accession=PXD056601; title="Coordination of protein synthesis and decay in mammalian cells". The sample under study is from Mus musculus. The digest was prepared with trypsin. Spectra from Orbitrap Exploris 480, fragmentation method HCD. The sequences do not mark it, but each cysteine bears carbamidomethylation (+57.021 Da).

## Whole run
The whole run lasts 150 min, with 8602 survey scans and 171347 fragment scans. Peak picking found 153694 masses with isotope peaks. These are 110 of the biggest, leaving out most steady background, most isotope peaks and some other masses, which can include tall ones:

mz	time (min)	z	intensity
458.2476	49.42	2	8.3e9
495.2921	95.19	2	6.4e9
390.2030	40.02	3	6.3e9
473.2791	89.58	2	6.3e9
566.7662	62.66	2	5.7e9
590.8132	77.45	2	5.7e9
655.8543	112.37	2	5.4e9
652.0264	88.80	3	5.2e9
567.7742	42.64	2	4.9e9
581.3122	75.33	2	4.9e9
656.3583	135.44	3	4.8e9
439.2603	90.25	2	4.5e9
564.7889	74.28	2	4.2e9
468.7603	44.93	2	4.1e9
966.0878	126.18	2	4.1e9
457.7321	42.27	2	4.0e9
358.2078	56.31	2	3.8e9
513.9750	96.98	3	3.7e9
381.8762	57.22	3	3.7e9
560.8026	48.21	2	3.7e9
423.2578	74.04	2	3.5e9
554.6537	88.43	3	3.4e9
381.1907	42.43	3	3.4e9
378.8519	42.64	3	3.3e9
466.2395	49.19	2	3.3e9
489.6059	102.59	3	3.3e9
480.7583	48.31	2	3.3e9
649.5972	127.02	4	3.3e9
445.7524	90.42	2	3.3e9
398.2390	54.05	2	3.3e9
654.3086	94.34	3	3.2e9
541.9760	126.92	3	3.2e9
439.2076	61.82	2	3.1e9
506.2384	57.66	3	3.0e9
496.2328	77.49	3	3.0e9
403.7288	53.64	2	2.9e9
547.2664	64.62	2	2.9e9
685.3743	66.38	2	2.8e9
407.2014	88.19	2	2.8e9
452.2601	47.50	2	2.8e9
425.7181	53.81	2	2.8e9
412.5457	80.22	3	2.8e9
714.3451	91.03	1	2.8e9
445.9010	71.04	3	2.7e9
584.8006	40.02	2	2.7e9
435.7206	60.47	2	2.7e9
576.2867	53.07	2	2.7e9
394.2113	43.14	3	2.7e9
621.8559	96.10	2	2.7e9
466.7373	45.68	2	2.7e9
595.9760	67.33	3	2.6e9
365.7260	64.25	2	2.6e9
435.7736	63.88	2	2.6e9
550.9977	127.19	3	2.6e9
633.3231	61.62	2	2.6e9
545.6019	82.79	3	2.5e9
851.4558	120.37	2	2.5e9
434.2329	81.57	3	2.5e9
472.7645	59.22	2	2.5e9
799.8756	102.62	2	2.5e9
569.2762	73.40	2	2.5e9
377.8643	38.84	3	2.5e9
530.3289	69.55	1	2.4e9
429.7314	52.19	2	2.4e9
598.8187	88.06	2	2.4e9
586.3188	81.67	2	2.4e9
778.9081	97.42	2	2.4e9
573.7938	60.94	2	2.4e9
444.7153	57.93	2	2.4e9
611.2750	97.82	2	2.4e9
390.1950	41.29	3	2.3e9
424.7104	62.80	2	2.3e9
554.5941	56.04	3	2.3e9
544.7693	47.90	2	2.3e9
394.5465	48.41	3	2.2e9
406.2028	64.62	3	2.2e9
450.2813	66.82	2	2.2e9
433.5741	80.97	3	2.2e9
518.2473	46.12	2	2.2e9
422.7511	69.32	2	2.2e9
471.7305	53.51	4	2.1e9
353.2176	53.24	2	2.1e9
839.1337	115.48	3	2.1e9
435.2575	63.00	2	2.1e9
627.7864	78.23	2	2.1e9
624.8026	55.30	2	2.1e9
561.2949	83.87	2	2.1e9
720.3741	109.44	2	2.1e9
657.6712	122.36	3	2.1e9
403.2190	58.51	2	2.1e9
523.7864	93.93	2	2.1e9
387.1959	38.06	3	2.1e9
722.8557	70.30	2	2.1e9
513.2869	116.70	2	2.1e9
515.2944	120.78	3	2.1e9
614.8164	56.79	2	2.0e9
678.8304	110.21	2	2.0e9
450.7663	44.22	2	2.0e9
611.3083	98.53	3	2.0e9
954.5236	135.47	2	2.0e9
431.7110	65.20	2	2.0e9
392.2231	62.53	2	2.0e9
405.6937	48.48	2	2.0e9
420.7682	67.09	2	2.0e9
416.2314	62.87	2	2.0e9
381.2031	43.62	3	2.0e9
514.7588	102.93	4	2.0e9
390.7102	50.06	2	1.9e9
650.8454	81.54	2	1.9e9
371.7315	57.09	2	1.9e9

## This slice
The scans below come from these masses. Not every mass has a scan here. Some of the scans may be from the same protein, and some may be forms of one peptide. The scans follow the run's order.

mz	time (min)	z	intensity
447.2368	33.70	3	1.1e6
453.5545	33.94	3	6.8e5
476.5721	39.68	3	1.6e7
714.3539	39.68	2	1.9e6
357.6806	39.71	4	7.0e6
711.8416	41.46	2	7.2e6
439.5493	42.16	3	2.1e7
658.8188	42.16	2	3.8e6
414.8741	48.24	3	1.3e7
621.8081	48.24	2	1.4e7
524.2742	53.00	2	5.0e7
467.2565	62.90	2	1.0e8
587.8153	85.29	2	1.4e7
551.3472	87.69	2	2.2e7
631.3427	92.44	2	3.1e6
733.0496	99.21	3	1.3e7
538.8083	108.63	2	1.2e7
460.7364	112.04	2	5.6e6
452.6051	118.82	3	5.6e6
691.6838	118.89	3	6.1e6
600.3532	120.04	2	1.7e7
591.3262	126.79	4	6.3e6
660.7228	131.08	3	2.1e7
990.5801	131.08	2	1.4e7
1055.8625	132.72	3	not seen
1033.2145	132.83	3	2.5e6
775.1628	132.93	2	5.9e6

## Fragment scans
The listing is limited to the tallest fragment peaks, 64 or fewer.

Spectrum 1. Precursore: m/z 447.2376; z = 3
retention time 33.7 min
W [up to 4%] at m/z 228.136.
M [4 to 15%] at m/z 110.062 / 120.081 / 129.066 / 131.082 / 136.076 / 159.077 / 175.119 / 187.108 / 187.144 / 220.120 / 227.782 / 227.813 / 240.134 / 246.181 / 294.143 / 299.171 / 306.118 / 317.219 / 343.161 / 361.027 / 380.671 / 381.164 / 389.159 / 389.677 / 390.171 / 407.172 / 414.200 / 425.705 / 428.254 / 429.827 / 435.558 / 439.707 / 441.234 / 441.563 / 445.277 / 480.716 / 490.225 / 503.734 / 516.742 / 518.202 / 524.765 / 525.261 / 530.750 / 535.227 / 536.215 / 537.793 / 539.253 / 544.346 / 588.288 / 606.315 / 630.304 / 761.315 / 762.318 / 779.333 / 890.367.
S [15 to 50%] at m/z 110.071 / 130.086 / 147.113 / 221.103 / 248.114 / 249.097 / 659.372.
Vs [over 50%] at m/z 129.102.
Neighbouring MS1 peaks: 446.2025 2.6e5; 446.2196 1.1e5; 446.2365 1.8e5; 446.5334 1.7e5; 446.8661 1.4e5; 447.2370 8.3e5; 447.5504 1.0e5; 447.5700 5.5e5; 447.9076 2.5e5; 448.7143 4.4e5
Putative peptide: QHGTEKDVQAVK - 99%
Peak labels:
129.102,y1-18
147.113,y1
130.086,y1-17
110.071,immonium H
249.097,b2-17
659.372,y6
248.114,b2-18
441.563,p-17^3
390.171,b7-17^2
317.219,y3
544.346,y5
414.200,int(DVQA)
445.277,y4
439.707,b8-17^2
246.181,y2
441.234,p-18^3
343.161,int(DVQ)
299.171,int(VQA)
536.215,b5-17
537.793,y10^2
389.677,b7-18^2
428.254,y4-17
535.227,b5-18
306.118,b3-17
503.734,b9-17^2
539.253,b10-17^2
131.082,int(GT-28)
407.172,b4-17
588.288,b11-18^2
779.333,b7-17
159.077,int(GT)
228.136,int(VQ)

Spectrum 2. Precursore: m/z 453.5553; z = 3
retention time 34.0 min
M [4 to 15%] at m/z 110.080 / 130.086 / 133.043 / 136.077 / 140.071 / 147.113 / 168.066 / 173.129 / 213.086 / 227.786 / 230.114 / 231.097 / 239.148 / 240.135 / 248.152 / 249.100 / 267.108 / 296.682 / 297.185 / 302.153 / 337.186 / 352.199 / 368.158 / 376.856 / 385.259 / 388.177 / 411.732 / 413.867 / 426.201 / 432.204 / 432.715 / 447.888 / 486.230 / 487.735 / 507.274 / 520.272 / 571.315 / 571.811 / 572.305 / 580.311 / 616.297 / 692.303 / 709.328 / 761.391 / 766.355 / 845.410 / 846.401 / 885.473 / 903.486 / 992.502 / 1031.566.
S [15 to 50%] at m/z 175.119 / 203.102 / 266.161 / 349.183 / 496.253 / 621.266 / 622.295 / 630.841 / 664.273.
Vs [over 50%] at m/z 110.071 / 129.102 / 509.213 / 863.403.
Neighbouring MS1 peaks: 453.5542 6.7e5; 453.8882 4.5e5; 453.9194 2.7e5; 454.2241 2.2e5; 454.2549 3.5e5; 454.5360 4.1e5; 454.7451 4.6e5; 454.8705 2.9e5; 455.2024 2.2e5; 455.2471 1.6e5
Putative peptide: TEHKPGSLCSSR - 99%
Peak labels:
863.403,y8
110.071,immonium H
509.213,y4
349.183,y3
203.102,a2
266.161,int(HK)
496.253,b4
622.295,y5
175.119,y1
376.856,y10^3
692.303,y6-17
432.204,y8^2
231.097,b2
267.108,int(EH)
368.158,b3
766.355,y7
249.100,int(EH-18)
487.735,y9-17^2
133.043,immonium C(cam)
709.328,y6
213.086,b2-18

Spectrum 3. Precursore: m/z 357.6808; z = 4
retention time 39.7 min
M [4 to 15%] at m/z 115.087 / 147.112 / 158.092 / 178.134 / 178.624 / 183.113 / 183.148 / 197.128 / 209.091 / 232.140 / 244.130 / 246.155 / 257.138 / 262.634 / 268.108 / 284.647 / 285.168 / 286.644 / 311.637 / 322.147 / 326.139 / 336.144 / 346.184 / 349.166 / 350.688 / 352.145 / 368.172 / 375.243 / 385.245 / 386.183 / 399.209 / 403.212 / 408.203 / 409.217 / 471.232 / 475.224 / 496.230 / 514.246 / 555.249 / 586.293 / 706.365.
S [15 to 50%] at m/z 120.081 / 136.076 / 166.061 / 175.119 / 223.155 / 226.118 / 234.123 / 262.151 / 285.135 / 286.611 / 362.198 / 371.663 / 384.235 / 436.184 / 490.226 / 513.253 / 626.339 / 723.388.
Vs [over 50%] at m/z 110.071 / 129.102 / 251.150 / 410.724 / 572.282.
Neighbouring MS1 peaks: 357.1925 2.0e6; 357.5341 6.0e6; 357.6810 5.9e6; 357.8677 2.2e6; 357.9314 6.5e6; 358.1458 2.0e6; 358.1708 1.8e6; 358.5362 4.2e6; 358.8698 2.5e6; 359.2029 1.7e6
Putative peptide: FHTQVDKPENGR - 99%
Peak labels:
110.071,immonium H
572.282,y5
120.081,immonium F
285.135,b2
175.119,y1
513.253,y9-17^2
555.249,y5-17
386.183,b3
346.184,y3
286.644,y5^2
475.224,y4
496.230,b4-18
408.203,y7^2
350.688,y6^2
232.140,y2
514.246,b4
368.172,b3-18
158.092,y1-17
257.138,a2

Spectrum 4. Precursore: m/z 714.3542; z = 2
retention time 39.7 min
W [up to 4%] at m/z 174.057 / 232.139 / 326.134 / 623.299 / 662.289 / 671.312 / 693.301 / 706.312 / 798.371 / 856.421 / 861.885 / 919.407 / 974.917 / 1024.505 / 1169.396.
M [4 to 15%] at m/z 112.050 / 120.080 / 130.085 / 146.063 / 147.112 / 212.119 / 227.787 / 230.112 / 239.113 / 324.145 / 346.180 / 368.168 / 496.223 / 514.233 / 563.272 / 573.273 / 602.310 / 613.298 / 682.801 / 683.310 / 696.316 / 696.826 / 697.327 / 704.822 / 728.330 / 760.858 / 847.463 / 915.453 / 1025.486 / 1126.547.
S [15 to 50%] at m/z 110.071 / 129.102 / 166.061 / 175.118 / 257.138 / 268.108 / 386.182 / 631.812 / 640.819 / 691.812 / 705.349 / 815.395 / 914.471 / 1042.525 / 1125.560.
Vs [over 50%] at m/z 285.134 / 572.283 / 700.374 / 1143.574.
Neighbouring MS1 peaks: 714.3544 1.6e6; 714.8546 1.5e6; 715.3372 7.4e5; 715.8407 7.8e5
The same neutral mass as scan 3, at another charge and at about the same time. Recurring here: that scan's b2, b3, b4, y1, y2, y3 and y5.
Putative peptide: FHTQVDKPENGR - 99%
Peak labels:
285.134,b2
1143.574,y10
700.374,y6
572.283,y5
1042.525,y9
815.395,y7
110.071,immonium H
914.471,y8
705.349,p-18^2
257.138,a2
386.182,b3
175.118,y1
631.812,y11-18^2
640.819,y11^2
1125.560,y10-18
1126.547,y10-17
346.180,y3
368.168,b3-18
514.233,b4
1025.486,y9-17
230.112,int(TQ)
613.298,b5
728.330,b6
239.113,int(HT)
496.223,b4-18
120.080,immonium F
1024.505,y9-18
232.139,y2
856.421,b7
798.371,y7-17

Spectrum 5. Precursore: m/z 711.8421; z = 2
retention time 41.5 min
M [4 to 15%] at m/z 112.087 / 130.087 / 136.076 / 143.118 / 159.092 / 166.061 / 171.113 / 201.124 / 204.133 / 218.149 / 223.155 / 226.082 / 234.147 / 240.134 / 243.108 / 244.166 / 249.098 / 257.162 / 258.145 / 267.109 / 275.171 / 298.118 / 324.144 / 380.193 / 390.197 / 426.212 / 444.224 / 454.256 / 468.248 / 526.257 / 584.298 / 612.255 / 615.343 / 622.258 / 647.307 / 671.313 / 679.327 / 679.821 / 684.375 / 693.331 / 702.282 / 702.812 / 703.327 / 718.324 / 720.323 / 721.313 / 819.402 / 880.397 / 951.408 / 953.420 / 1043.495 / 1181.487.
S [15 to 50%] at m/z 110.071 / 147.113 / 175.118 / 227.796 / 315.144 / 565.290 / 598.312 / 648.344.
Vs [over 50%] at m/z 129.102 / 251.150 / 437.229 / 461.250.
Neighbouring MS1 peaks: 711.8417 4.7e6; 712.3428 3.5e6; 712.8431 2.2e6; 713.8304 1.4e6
Putative peptide: EHISHVENAMQK - 99%
Peak labels:
129.102,y1-18
110.071,immonium H
147.113,y1
258.145,y2-17
267.109,b2
703.327,p-17^2
130.087,y1-17
275.171,y2
1043.495,y9
249.098,b2-18
819.402,y7
380.193,b3
257.162,y2-18

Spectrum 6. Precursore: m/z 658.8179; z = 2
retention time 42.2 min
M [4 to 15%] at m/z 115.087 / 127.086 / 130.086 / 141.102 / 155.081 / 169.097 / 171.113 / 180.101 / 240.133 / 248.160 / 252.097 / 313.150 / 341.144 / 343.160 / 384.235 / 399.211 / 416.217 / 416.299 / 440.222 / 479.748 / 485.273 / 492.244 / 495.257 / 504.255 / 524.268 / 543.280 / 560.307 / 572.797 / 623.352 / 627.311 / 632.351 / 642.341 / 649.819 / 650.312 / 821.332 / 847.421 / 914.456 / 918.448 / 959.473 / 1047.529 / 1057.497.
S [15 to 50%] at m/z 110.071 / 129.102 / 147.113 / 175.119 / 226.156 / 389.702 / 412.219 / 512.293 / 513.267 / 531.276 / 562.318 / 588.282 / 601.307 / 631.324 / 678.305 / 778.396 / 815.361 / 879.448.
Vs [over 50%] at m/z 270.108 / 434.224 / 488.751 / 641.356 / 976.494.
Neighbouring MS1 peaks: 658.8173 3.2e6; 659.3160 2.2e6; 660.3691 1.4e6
Putative peptide: DGPAPTHELSHR - 99%
Peak labels:
976.494,y8
488.751,y8^2
270.108,b3
110.071,immonium H
601.307,y11^2
175.119,y1
778.396,y6
389.702,y6^2
512.293,y4
879.448,y7
1047.529,y9
650.312,p-17^2
169.097,int(PA)
399.211,y3
313.150,a4
141.102,int(PA-28)
440.222,y7^2
572.797,y10^2
341.144,b4
504.255,int(PAPTH)
959.473,y8-17
155.081,int(GP)
252.097,b3-18
479.748,y8-18^2
127.086,int(GP-28)
524.268,y9^2
649.819,p-18^2

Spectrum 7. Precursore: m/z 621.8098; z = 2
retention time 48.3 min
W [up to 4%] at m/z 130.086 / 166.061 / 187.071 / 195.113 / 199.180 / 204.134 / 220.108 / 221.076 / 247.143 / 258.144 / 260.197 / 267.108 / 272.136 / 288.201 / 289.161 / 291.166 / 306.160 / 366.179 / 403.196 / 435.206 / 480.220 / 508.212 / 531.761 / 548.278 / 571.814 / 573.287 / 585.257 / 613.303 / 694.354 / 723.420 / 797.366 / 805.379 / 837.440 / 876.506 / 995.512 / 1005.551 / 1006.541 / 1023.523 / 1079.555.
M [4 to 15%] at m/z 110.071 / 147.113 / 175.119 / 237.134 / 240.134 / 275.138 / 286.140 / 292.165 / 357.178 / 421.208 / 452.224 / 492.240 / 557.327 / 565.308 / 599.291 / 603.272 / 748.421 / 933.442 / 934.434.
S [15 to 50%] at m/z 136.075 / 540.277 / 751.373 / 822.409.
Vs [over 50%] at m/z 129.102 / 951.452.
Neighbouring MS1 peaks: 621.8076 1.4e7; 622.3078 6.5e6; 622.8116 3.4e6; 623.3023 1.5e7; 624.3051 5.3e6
Putative peptide: YKEAGELYNR - 99%
Peak labels:
951.452,y8
822.409,y7
751.373,y6
136.075,immonium Y
540.277,y9^2
292.165,b2
421.208,b3
565.308,y4
933.442,y8-18
175.119,y1
275.138,b5^2
240.134,int(KE-18)
934.434,y8-17
452.224,y3
492.240,b4
694.354,y5
403.196,b3-18
1079.555,y9
272.136,y2-17
187.071,int(GE)
258.144,int(KE)
805.379,y7-17
289.161,y2
531.761,y9-17^2
548.278,y4-17

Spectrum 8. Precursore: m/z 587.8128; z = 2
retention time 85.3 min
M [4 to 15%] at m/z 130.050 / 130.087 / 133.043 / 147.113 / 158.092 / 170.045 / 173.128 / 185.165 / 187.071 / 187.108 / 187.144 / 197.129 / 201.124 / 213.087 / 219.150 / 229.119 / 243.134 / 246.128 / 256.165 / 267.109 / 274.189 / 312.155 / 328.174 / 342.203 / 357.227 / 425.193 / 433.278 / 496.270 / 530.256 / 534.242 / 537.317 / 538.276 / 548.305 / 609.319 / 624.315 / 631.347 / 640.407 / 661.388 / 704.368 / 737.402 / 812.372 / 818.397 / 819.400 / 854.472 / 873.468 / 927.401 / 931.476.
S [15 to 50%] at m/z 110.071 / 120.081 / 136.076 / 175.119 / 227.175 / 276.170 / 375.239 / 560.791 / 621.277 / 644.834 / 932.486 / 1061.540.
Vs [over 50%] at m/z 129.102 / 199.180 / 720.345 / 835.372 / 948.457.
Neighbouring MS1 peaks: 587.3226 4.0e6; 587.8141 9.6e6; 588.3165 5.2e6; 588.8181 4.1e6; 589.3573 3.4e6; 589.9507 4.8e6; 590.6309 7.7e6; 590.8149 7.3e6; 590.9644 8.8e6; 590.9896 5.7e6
Putative peptide: ILIDVSNNMR - 99%
Peak labels:
948.457,y8
199.180,a2
835.372,y7
720.345,y6
227.175,b2
621.277,y5
175.119,y1
1061.540,y9
342.203,int(LID)
534.242,y4
158.092,y1-17
Likely also present: RLEAELAAHEPAIQGVLDTGKK, charge 4, m/z 587.32; its peaks: y1 147.113, y4 433.278, y5 548.305, y6 661.388, b8 854.472

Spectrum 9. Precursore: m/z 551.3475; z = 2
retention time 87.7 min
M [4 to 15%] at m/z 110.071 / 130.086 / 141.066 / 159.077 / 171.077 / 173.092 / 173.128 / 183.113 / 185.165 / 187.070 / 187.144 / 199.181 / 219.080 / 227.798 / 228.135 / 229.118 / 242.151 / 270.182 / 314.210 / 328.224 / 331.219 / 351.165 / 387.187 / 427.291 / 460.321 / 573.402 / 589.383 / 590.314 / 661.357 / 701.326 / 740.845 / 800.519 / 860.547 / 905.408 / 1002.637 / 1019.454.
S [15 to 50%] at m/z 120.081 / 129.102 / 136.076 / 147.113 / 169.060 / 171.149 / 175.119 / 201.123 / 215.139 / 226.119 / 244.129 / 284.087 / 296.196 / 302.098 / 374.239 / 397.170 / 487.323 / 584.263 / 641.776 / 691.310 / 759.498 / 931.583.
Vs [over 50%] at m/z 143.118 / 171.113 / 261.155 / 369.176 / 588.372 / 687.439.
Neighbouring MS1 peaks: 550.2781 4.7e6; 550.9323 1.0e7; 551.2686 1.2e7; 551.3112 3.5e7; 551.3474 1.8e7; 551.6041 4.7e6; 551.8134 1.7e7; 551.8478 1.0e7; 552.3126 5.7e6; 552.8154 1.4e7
Putative peptide: VAATSVITIVK - 99%
Peak labels:
143.118,a2
171.113,b2
129.102,y1-18
296.196,int(VIT-18)
147.113,y1
931.583,y9
759.498,y7
244.129,int(AAT)
226.119,int(AAT-18)
130.086,y1-17
573.402,y5
460.321,y4
860.547,y8
314.210,int(VIT)
242.151,b3
1002.637,y10
427.291,int(VITI)
328.224,y6-17^2

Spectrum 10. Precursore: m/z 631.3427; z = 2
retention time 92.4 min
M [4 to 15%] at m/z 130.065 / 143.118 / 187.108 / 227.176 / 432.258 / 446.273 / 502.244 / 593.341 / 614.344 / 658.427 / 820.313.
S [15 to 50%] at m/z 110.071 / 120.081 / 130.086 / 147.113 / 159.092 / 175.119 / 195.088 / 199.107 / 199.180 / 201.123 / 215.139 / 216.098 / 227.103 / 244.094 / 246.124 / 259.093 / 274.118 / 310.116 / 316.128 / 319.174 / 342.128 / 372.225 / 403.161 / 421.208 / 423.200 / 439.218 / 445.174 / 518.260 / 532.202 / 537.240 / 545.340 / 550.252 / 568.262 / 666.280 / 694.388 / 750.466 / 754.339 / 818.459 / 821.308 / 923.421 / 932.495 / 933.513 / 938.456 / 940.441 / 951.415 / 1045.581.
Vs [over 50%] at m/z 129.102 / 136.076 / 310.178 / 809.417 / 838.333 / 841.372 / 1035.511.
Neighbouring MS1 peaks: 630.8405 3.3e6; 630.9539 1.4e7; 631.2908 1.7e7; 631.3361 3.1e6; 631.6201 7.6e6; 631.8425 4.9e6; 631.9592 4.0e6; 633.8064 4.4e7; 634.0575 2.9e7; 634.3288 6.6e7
Putative peptide: LLPEDTFTVAR - 99%
Peak labels:
809.417,y7
1035.511,y9
938.456,y8
518.260,y9^2
199.180,a2
175.119,y1
120.081,immonium F
694.388,y6
593.341,y5
446.273,y4
227.176,b2
Likely also present: GHDLNEDGLVSWEEYK, charge 3, m/z 630.95; its peaks: y1 147.113, b2 195.088, b3 310.116, y2 310.178, b4 423.200, y3 439.218, b5 537.240, y4 568.262, b6 666.280, y5 754.339, b8 838.333, y6 841.372, y7 940.441, b9 951.415

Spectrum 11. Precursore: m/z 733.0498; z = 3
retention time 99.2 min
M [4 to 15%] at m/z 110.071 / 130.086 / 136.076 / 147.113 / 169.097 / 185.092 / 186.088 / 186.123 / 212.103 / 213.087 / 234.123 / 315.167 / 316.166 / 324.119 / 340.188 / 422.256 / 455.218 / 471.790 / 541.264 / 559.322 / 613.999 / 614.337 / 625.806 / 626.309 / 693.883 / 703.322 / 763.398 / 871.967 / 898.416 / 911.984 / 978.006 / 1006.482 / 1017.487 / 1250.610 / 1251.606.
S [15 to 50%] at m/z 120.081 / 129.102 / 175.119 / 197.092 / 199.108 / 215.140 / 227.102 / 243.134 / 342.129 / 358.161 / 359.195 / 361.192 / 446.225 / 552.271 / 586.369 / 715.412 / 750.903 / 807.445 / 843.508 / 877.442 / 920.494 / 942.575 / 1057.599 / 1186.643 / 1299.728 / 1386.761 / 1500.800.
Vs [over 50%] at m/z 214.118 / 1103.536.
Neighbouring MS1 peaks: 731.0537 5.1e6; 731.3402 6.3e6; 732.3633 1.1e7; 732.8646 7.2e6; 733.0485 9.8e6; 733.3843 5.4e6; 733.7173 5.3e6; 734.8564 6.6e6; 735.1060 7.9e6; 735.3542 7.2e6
Putative peptide: IEDPEINSIEDVKEGQLLR - 99%
Peak labels:
215.140,a2
1186.643,y10
227.102,int(PE)
342.129,int(EDP)
715.412,y6
920.494,y16^2
243.134,b2
843.508,y7
1500.800,y13
586.369,y5
750.903,y13^2
1057.599,y9
942.575,y8
807.445,y14^2
199.108,int(PE-28)
175.119,y1
358.161,b3
1386.761,y12
1299.728,y11
213.087,int(DP)
693.883,y12^2
340.188,int(PEI)
185.092,int(DP-28)
871.967,y15^2
614.337,y16^3 13C
978.006,y17^2
471.790,y8^2
186.088,int(GQ)
911.984,y16-17^2
613.999,y16^3
455.218,b4
324.119,int(EDP-18)
898.416,b8
315.167,int(INS)
541.264,int(PEINS)
422.256,y7^2
Likely also present: VNFPENGFLSPDK, charge 2, m/z 732.36; its peaks: y1 147.113, b2 214.118, y3 359.195, y4 446.225, y7 763.398, y8 877.442, y9 1006.482, y10 1103.536, y11 1250.610

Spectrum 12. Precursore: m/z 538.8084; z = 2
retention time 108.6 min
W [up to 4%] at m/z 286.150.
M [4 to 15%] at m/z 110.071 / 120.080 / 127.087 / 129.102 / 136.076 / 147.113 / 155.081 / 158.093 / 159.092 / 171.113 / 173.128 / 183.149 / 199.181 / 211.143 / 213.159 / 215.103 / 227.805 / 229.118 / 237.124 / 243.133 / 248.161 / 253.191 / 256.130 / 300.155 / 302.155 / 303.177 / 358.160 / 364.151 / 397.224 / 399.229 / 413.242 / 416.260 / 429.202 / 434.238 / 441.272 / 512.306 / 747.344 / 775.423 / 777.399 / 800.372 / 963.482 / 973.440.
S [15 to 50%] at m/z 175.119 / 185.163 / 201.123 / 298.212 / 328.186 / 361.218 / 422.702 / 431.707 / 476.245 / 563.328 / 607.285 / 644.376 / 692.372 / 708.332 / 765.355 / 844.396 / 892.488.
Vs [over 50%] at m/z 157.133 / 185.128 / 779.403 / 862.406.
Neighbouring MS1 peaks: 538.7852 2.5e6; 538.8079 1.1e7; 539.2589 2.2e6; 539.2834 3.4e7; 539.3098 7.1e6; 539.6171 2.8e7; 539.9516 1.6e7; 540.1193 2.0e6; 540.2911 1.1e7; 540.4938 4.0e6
Putative peptide: ALLSEFLQR - 99%
Peak labels:
157.133,a2
185.128,b2
779.403,y6
892.488,y7
175.119,y1
298.212,b3
563.328,y4
692.372,y5
120.080,immonium F
303.177,y2
364.151,int(SEF)
158.093,y1-17
416.260,y3
286.150,y2-17
Likely also present: AILVDLEPGTMDSVR, charge 3, m/z 539.28; its peaks: y3 361.218, y4 476.245, b5 512.306, y5 607.285, y6 708.332, y7 765.355, y8 862.406

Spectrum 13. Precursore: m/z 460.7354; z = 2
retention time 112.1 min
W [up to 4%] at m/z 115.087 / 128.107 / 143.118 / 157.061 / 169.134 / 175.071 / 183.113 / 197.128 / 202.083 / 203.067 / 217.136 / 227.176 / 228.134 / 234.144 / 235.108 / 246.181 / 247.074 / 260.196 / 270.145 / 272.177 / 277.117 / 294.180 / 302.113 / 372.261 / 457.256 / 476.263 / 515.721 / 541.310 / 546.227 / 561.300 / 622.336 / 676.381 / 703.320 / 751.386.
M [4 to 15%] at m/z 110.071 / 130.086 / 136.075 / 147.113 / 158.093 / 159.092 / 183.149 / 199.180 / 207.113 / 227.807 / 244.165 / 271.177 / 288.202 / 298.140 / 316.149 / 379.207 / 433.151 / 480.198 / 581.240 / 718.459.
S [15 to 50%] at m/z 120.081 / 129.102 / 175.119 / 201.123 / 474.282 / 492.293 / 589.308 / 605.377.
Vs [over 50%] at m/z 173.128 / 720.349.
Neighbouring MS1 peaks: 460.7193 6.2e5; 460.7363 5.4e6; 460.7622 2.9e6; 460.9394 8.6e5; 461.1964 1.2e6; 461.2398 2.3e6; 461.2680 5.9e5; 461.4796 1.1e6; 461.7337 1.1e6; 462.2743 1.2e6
Putative peptide: SLMDWIR - 99%
Peak labels:
173.128,a2
720.349,y5
474.282,y3
589.308,y4
175.119,y1
201.123,b2
159.092,immonium W
288.202,y2
271.177,y2-17
433.151,int(MDW)
158.093,y1-17
457.256,y3-17
302.113,int(DW)
247.074,int(MD)
183.113,b2-18
703.320,y5-17

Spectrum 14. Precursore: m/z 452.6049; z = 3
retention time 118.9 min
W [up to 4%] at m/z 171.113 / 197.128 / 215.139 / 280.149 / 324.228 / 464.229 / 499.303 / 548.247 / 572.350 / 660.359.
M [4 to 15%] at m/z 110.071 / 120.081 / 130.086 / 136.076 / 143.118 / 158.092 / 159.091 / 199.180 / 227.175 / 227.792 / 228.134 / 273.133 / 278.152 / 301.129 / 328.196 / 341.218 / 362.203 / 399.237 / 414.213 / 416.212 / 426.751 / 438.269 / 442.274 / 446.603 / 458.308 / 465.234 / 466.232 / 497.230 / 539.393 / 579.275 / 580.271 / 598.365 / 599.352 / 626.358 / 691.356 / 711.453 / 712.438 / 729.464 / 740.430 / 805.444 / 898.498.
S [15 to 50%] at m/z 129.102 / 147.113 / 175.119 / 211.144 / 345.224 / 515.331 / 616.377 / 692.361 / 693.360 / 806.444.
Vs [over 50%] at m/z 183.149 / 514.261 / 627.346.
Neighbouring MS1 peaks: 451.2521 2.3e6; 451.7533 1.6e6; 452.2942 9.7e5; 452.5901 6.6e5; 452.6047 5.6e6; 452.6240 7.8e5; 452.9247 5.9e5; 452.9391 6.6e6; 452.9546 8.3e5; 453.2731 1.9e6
Putative peptide: RLEDILTGLGLR - 99%
Peak labels:
514.261,b4
627.346,b5
616.377,y6
515.331,y5
345.224,y3
175.119,y1
740.430,b6
458.308,y4
228.134,int(GLG)
712.438,y7-17
341.218,int(GLGL)
199.180,int(IL-28)
598.365,y6-18
328.196,y3-17
711.453,y7-18
599.352,y6-17
143.118,int(GL-28)
729.464,y7
158.092,y1-17
362.203,b6-17^2
497.230,b4-17
446.603,p-18^3
898.498,b8
227.175,int(IL)
399.237,b3
197.128,int(LT-18)
171.113,int(GL)
215.139,int(LT)

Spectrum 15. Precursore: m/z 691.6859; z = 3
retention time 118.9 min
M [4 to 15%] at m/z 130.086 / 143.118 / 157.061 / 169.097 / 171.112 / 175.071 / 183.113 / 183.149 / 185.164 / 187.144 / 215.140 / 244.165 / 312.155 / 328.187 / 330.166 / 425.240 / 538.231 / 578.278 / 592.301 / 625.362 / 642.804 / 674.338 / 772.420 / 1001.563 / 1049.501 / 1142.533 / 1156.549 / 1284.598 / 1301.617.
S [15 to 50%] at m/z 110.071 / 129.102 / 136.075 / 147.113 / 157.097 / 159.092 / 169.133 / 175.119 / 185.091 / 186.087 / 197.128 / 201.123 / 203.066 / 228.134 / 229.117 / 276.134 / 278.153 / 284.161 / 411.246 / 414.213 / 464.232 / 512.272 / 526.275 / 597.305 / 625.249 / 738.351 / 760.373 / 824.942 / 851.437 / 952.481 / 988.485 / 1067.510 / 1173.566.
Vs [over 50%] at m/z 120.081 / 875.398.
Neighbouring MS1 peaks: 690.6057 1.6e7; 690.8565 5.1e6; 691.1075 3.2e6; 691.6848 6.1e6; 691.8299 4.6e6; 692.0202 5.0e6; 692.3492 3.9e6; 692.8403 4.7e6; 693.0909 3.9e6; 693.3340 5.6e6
Putative peptide: SPVLDLFQGQLDYADHVR - 99%
Peak labels:
120.081,immonium F
875.398,y7
136.075,immonium Y
760.373,y6
411.246,y3
1173.566,y10
988.485,y8
185.091,b2
157.097,a2
110.071,immonium H
284.161,b3
175.119,y1
229.117,int(LD)
201.123,int(LD-28)
597.305,y5
512.272,b5
526.275,y4
169.133,int(PV-28)
186.087,int(QG)
197.128,int(PV)
276.134,int(FQ)
578.278,y10-18^2
425.240,int(PVLD)
1301.617,y11
625.362,b6
1156.549,y10-17
1284.598,y11-17
772.420,b7
328.187,int(VLD)
642.804,y11-17^2

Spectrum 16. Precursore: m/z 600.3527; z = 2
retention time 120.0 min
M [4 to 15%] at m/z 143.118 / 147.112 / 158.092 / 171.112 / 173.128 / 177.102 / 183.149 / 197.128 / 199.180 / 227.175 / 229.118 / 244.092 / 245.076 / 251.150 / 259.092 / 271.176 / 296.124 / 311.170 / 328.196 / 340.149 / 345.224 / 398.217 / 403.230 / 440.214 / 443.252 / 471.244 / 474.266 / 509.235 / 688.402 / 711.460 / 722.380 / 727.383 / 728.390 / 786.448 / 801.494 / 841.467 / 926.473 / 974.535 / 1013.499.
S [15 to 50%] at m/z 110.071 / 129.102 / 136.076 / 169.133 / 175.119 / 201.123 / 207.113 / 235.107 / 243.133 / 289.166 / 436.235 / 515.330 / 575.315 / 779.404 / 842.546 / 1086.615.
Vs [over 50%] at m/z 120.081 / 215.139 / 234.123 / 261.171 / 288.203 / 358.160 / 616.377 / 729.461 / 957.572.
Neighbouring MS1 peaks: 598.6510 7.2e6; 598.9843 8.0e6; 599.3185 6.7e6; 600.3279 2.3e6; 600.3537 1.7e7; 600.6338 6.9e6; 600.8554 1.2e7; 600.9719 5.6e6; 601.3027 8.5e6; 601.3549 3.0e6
Compared with scan 14, this peptide measures about 156.10 Da lighter. The peaks in common include that scan's y1, y3, y5, y6 and y7. Shifted by that mass: that scan's b3 to 243.133 (b2 here), b4 to 358.160 (b3 here), b5 to 471.244 (b4 here).
Putative peptide: LEDILTGLGLR - 99%
Peak labels:
729.461,y7
957.572,y9
616.377,y6
358.160,b3
215.139,a2
288.203,y2
243.133,b2
515.330,y5
842.546,y8
175.119,y1
201.123,int(DI-28)
1086.615,y10
443.252,a4
245.076,int(ED)
199.180,int(IL-28)
345.224,y3
229.118,int(DI)
471.244,b4
143.118,int(GL-28)
227.175,int(IL)
271.176,y2-17
158.092,y1-17
328.196,y3-17
340.149,b3-18
171.112,int(GL)
Likely also present: AYLPVNESFGFTADLR, charge 3, m/z 600.63; its peaks: b2 235.107, y3 403.230, y4 474.266, y5 575.315, y6 722.380, y7 779.404, y8 926.473, y9 1013.499

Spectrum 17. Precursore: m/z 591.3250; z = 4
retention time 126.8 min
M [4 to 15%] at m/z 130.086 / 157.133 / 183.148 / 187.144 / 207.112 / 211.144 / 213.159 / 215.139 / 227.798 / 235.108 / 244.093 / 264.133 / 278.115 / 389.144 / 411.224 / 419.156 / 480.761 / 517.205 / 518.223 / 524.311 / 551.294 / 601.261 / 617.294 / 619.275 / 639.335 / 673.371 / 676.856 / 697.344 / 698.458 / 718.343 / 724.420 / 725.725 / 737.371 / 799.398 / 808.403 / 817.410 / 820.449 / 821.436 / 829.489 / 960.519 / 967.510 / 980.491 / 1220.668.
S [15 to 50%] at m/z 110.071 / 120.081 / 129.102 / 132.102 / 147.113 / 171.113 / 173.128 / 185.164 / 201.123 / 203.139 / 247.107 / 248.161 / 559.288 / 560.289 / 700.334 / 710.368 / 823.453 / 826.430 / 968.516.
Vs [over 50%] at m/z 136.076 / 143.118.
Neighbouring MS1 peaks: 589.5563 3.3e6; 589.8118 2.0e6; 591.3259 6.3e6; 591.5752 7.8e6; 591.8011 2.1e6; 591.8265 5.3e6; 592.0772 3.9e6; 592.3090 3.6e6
Putative peptide: AVQYNEPLKVFLHLADIYTK - 99%
Peak labels:
136.076,immonium Y
143.118,a2
120.081,immonium F
110.071,immonium H
129.102,y1-18
171.113,b2
147.113,y1
823.453,y7
248.161,y2
710.368,y6
130.086,y1-17
960.519,y8
829.489,y14^2
524.311,y4
411.224,y3
480.761,y8^2
1220.668,y10
278.115,int(YN)
724.420,y12^2
183.148,int(PL-28)
244.093,int(NE)
698.458,int(PLKVFL)
211.144,int(PL)
639.335,y5

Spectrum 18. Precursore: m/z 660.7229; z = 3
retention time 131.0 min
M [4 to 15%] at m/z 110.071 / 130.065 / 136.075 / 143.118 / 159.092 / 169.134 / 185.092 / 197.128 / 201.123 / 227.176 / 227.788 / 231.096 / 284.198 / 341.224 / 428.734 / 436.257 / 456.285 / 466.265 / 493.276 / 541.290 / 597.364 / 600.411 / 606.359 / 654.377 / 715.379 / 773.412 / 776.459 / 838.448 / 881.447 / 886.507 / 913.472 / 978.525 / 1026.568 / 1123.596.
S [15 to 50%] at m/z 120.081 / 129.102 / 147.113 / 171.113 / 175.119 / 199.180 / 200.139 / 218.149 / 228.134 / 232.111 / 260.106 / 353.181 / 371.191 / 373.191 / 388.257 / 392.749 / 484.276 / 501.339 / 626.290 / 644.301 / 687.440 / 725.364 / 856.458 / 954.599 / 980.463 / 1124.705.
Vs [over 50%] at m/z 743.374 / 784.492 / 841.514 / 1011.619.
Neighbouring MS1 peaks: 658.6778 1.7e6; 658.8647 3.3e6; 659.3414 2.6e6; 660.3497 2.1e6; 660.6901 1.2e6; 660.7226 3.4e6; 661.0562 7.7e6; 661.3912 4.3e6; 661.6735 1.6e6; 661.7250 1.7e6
Putative peptide: CVLPSSVIIGLGPSVLGLAK - 99%
Peak labels:
841.514,y9
743.374,b7
784.492,y8
1011.619,y11
260.106,b2
856.458,b8
725.364,b7-18
232.111,a2
373.191,b3
388.257,y4
501.339,y5
199.180,int(II-28)
484.276,int(PSSVI)
200.139,y2-18
228.134,int(GLG)
392.749,y8^2
644.301,b6
371.191,int(PSSV)
626.290,b6-18
129.102,y1-18
1124.705,y12
954.599,y10
147.113,y1
687.440,y7
171.113,int(IG)
218.149,y2
143.118,int(IG-28)
227.176,int(II)
597.364,int(PSSVII)
284.198,int(IIG)
1026.568,b10
600.411,y6
838.448,b8-18
185.092,int(PS)
715.379,a7
201.123,y2-17

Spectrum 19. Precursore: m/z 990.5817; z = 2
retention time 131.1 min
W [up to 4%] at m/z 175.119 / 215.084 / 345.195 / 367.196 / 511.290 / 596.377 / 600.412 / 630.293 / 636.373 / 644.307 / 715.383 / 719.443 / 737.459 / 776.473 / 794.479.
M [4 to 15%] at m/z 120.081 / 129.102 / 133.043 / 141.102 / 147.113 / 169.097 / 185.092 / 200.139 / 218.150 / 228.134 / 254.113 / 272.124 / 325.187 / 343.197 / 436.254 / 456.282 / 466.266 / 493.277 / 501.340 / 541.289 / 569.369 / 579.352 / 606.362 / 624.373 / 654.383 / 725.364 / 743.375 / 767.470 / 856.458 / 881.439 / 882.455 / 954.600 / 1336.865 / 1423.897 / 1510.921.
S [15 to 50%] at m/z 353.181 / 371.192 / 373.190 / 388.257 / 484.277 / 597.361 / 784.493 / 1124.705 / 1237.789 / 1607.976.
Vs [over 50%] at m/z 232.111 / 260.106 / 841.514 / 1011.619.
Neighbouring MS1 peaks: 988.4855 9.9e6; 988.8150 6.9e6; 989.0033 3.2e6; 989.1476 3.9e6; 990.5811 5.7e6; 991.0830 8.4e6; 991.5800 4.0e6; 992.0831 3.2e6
Same neutral mass as scan 18, at another charge and at about the same time. Shared peaks include that scan's y4, y5, y6, y8, y9, y10, y11 and y12.
Putative peptide: CVLPSSVIIGLGPSVLGLAK - 99%
Peak labels:
260.106,b2
232.111,a2
1011.619,y11
841.514,y9
1124.705,y12
484.277,int(PSSVI)
373.190,b3
1237.789,y13
371.192,int(PSSV)
1607.976,y17
784.493,y8
388.257,y4
597.361,int(PSSVII)
501.340,y5
954.600,y10
254.113,int(PSS-18)
272.124,int(PSS)
743.375,b7
218.150,y2
133.043,a1
1336.865,y14
725.364,b7-18
129.102,y1-18
767.470,y8-17
185.092,int(PS)
856.458,b8
1423.897,y15
325.187,int(GLGP)
200.139,y2-18
147.113,y1
228.134,int(GLG)
1510.921,y16
644.307,b6
600.412,y6
345.195,a3
715.383,a7

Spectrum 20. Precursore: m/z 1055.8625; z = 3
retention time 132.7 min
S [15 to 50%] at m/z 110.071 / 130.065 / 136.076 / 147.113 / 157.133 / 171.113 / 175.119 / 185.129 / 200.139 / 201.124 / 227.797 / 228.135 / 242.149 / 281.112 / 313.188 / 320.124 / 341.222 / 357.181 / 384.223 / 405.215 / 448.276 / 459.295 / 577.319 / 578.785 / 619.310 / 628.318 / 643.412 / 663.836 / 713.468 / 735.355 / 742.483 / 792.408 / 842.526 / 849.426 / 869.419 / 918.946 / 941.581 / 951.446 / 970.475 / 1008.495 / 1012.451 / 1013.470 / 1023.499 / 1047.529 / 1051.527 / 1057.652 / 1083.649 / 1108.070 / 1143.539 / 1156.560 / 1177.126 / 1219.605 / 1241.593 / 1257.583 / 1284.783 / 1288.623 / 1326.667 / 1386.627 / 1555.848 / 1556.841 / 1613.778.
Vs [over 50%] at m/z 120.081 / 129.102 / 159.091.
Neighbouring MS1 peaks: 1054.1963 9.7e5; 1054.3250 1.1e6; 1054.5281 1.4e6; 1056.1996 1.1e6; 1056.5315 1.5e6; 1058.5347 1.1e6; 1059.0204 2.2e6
Putative peptide: EEQEKLNVWVALLNLENMYGSQESLTK - 99%
Peak labels:
159.091,immonium W
129.102,y1-18
849.426,y8
577.319,y5
628.318,b10^2
970.475,b8
136.076,immonium Y
1257.583,y11
147.113,y1
663.836,b11^2
1386.627,y12
1326.667,b11
578.785,b9^2
792.408,y7
1156.560,b9
1143.539,y10
448.276,y4
619.310,b10-18^2

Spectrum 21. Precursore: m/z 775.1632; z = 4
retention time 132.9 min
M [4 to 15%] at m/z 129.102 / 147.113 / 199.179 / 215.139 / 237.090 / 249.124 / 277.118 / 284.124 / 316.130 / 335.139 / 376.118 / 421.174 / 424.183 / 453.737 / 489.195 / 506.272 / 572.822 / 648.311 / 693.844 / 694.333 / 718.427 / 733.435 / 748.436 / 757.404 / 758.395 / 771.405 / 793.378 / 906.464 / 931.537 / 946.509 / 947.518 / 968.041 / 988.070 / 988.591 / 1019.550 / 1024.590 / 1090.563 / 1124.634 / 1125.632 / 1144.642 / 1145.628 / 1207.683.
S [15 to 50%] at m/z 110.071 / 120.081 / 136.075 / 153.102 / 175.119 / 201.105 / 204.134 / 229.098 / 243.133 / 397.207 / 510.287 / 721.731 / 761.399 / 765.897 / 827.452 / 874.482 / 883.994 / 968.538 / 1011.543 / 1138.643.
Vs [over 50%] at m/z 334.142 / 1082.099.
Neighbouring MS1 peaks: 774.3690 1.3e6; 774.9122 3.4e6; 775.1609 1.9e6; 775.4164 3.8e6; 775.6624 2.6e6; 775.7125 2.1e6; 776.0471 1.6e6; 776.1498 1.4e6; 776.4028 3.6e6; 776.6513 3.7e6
Putative peptide: DSVPKEHILPSLSHLLPALDLLEASSPMS as its M+1 isotope - 90%
Peak labels:
1082.099,b20^2
334.142,y3
883.994,b16^2
721.731,b20^3
1138.643,b21^2
397.207,int(PALD)
510.287,b9^2
110.071,immonium H
827.452,b15^2
968.538,b18^2 13C
243.133,int(LE)
1019.550,b9
968.041,b18^2
718.427,int(PKEHIL)
316.130,y3-18
237.090,y2
947.518,y18^2
453.737,b8^2
421.174,y4
793.378,b7
284.124,b3-18
215.139,int(LE-28)
906.464,b8
1024.590,b19^2

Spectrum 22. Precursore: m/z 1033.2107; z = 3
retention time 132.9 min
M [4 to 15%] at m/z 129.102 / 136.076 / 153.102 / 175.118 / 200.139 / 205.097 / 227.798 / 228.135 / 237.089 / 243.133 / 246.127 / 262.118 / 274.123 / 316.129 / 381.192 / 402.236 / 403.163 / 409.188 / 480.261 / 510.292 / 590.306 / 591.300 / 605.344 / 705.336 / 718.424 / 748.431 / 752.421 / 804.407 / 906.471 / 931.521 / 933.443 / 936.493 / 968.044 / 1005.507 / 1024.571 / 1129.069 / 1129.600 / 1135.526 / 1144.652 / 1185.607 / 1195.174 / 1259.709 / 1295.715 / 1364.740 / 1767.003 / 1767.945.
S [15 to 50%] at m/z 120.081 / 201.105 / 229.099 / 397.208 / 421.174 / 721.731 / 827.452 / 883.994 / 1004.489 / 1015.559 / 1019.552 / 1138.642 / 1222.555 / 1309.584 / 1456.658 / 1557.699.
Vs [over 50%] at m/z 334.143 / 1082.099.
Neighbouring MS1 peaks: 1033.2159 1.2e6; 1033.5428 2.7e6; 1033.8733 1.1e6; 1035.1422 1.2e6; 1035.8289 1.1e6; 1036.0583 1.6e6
Putative peptide: DSVPKEHILPSLSHLLPALDLLEASSPMS as its M+1 isotope - 90%
Peak labels:
334.143,y3
1082.099,b20^2
229.099,int(PM)
1138.642,b21^2
201.105,int(PM-28)
883.994,b16^2
1015.559,b19-18^2
397.208,int(PALD)
827.452,b15^2
421.174,y4
1019.552,b9
237.089,y2
510.292,int(PALDL)
718.424,int(PKEHIL)
968.044,b18^2
1259.709,b23^2
1767.003,b16
1024.571,b19^2
316.129,y3-18
906.471,b8
1195.174,b22^2
403.163,y4-18
1185.607,b11-18
243.133,int(LE)
605.344,int(PKEHI)

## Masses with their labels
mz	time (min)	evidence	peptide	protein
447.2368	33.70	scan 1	QHGTEKDVQAVK	Pdcd11
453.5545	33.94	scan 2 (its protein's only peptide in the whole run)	TEHKPGSLCSSR	Gpbp1l1 (rests on one peptide)
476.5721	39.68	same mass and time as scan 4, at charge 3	FHTQVDKPENGR	Tmem70
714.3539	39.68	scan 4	FHTQVDKPENGR	Tmem70
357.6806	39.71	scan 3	FHTQVDKPENGR	Tmem70
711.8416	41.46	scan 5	EHISHVENAMQK	Txndc11
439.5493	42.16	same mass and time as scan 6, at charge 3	DGPAPTHELSHR	Ccdc9
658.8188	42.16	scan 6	DGPAPTHELSHR	Ccdc9
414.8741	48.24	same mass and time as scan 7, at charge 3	YKEAGELYNR	Pdcd11
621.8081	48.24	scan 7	YKEAGELYNR	Pdcd11
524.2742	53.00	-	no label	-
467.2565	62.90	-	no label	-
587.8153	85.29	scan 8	ILIDVSNNMR	Steap2
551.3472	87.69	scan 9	VAATSVITIVK	Mafg
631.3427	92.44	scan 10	LLPEDTFTVAR	Txndc11
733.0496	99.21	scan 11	IEDPEINSIEDVKEGQLLR	Pdcd11
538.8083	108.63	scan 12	ALLSEFLQR	Cyb5r4
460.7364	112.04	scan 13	SLMDWIR	Cyb5r4
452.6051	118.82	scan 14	RLEDILTGLGLR	Hdhd3
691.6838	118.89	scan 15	SPVLDLFQGQLDYADHVR	Txndc11
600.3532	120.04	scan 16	LEDILTGLGLR	Hdhd3
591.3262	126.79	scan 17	AVQYNEPLKVFLHLADIYTK	Pdcd11
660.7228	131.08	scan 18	CVLPSSVIIGLGPSVLGLAK	Pdcd11
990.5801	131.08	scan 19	CVLPSSVIIGLGPSVLGLAK	Pdcd11
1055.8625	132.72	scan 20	EEQEKLNVWVALLNLENMYGSQESLTK	Pdcd11
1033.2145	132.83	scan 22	DSVPKEHILPSLSHLLPALDLLEASSPMS as its M+1 isotope	Hdhd3
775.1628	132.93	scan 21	DSVPKEHILPSLSHLLPALDLLEASSPMS as its M+1 isotope	Hdhd3

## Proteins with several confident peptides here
- Scans 1, 7, 11, 17, 18, 19 and 20: 6 peptides of Protein RRP5 homolog (Pdcd11, Q6NS46). These scans cover residues 1321-1339, 1344-1363, 1644-1670, 1675-1694, 1698-1707 and 1835-1846 of its 1862 residues.
- Scans 5, 10 and 15: 3 peptides of Thioredoxin domain-containing protein 11 (Txndc11, Q8K2W3). These scans cover residues 101-118, 704-714 and 795-806 of its 948 residues.
- Scans 12 and 13: 2 peptides of Cytochrome b5 reductase 4 (Cyb5r4, Q3TDX8). These scans cover residues 33-39 and 480-488 of its 528 residues.
- Scans 14, 16, 21 and 22: 3 peptides of Haloacid dehalogenase-like hydrolase domain-containing protein 3 (Hdhd3, Q9CYW4). These scans cover residues 140-151 and 223-251 of its 251 residues.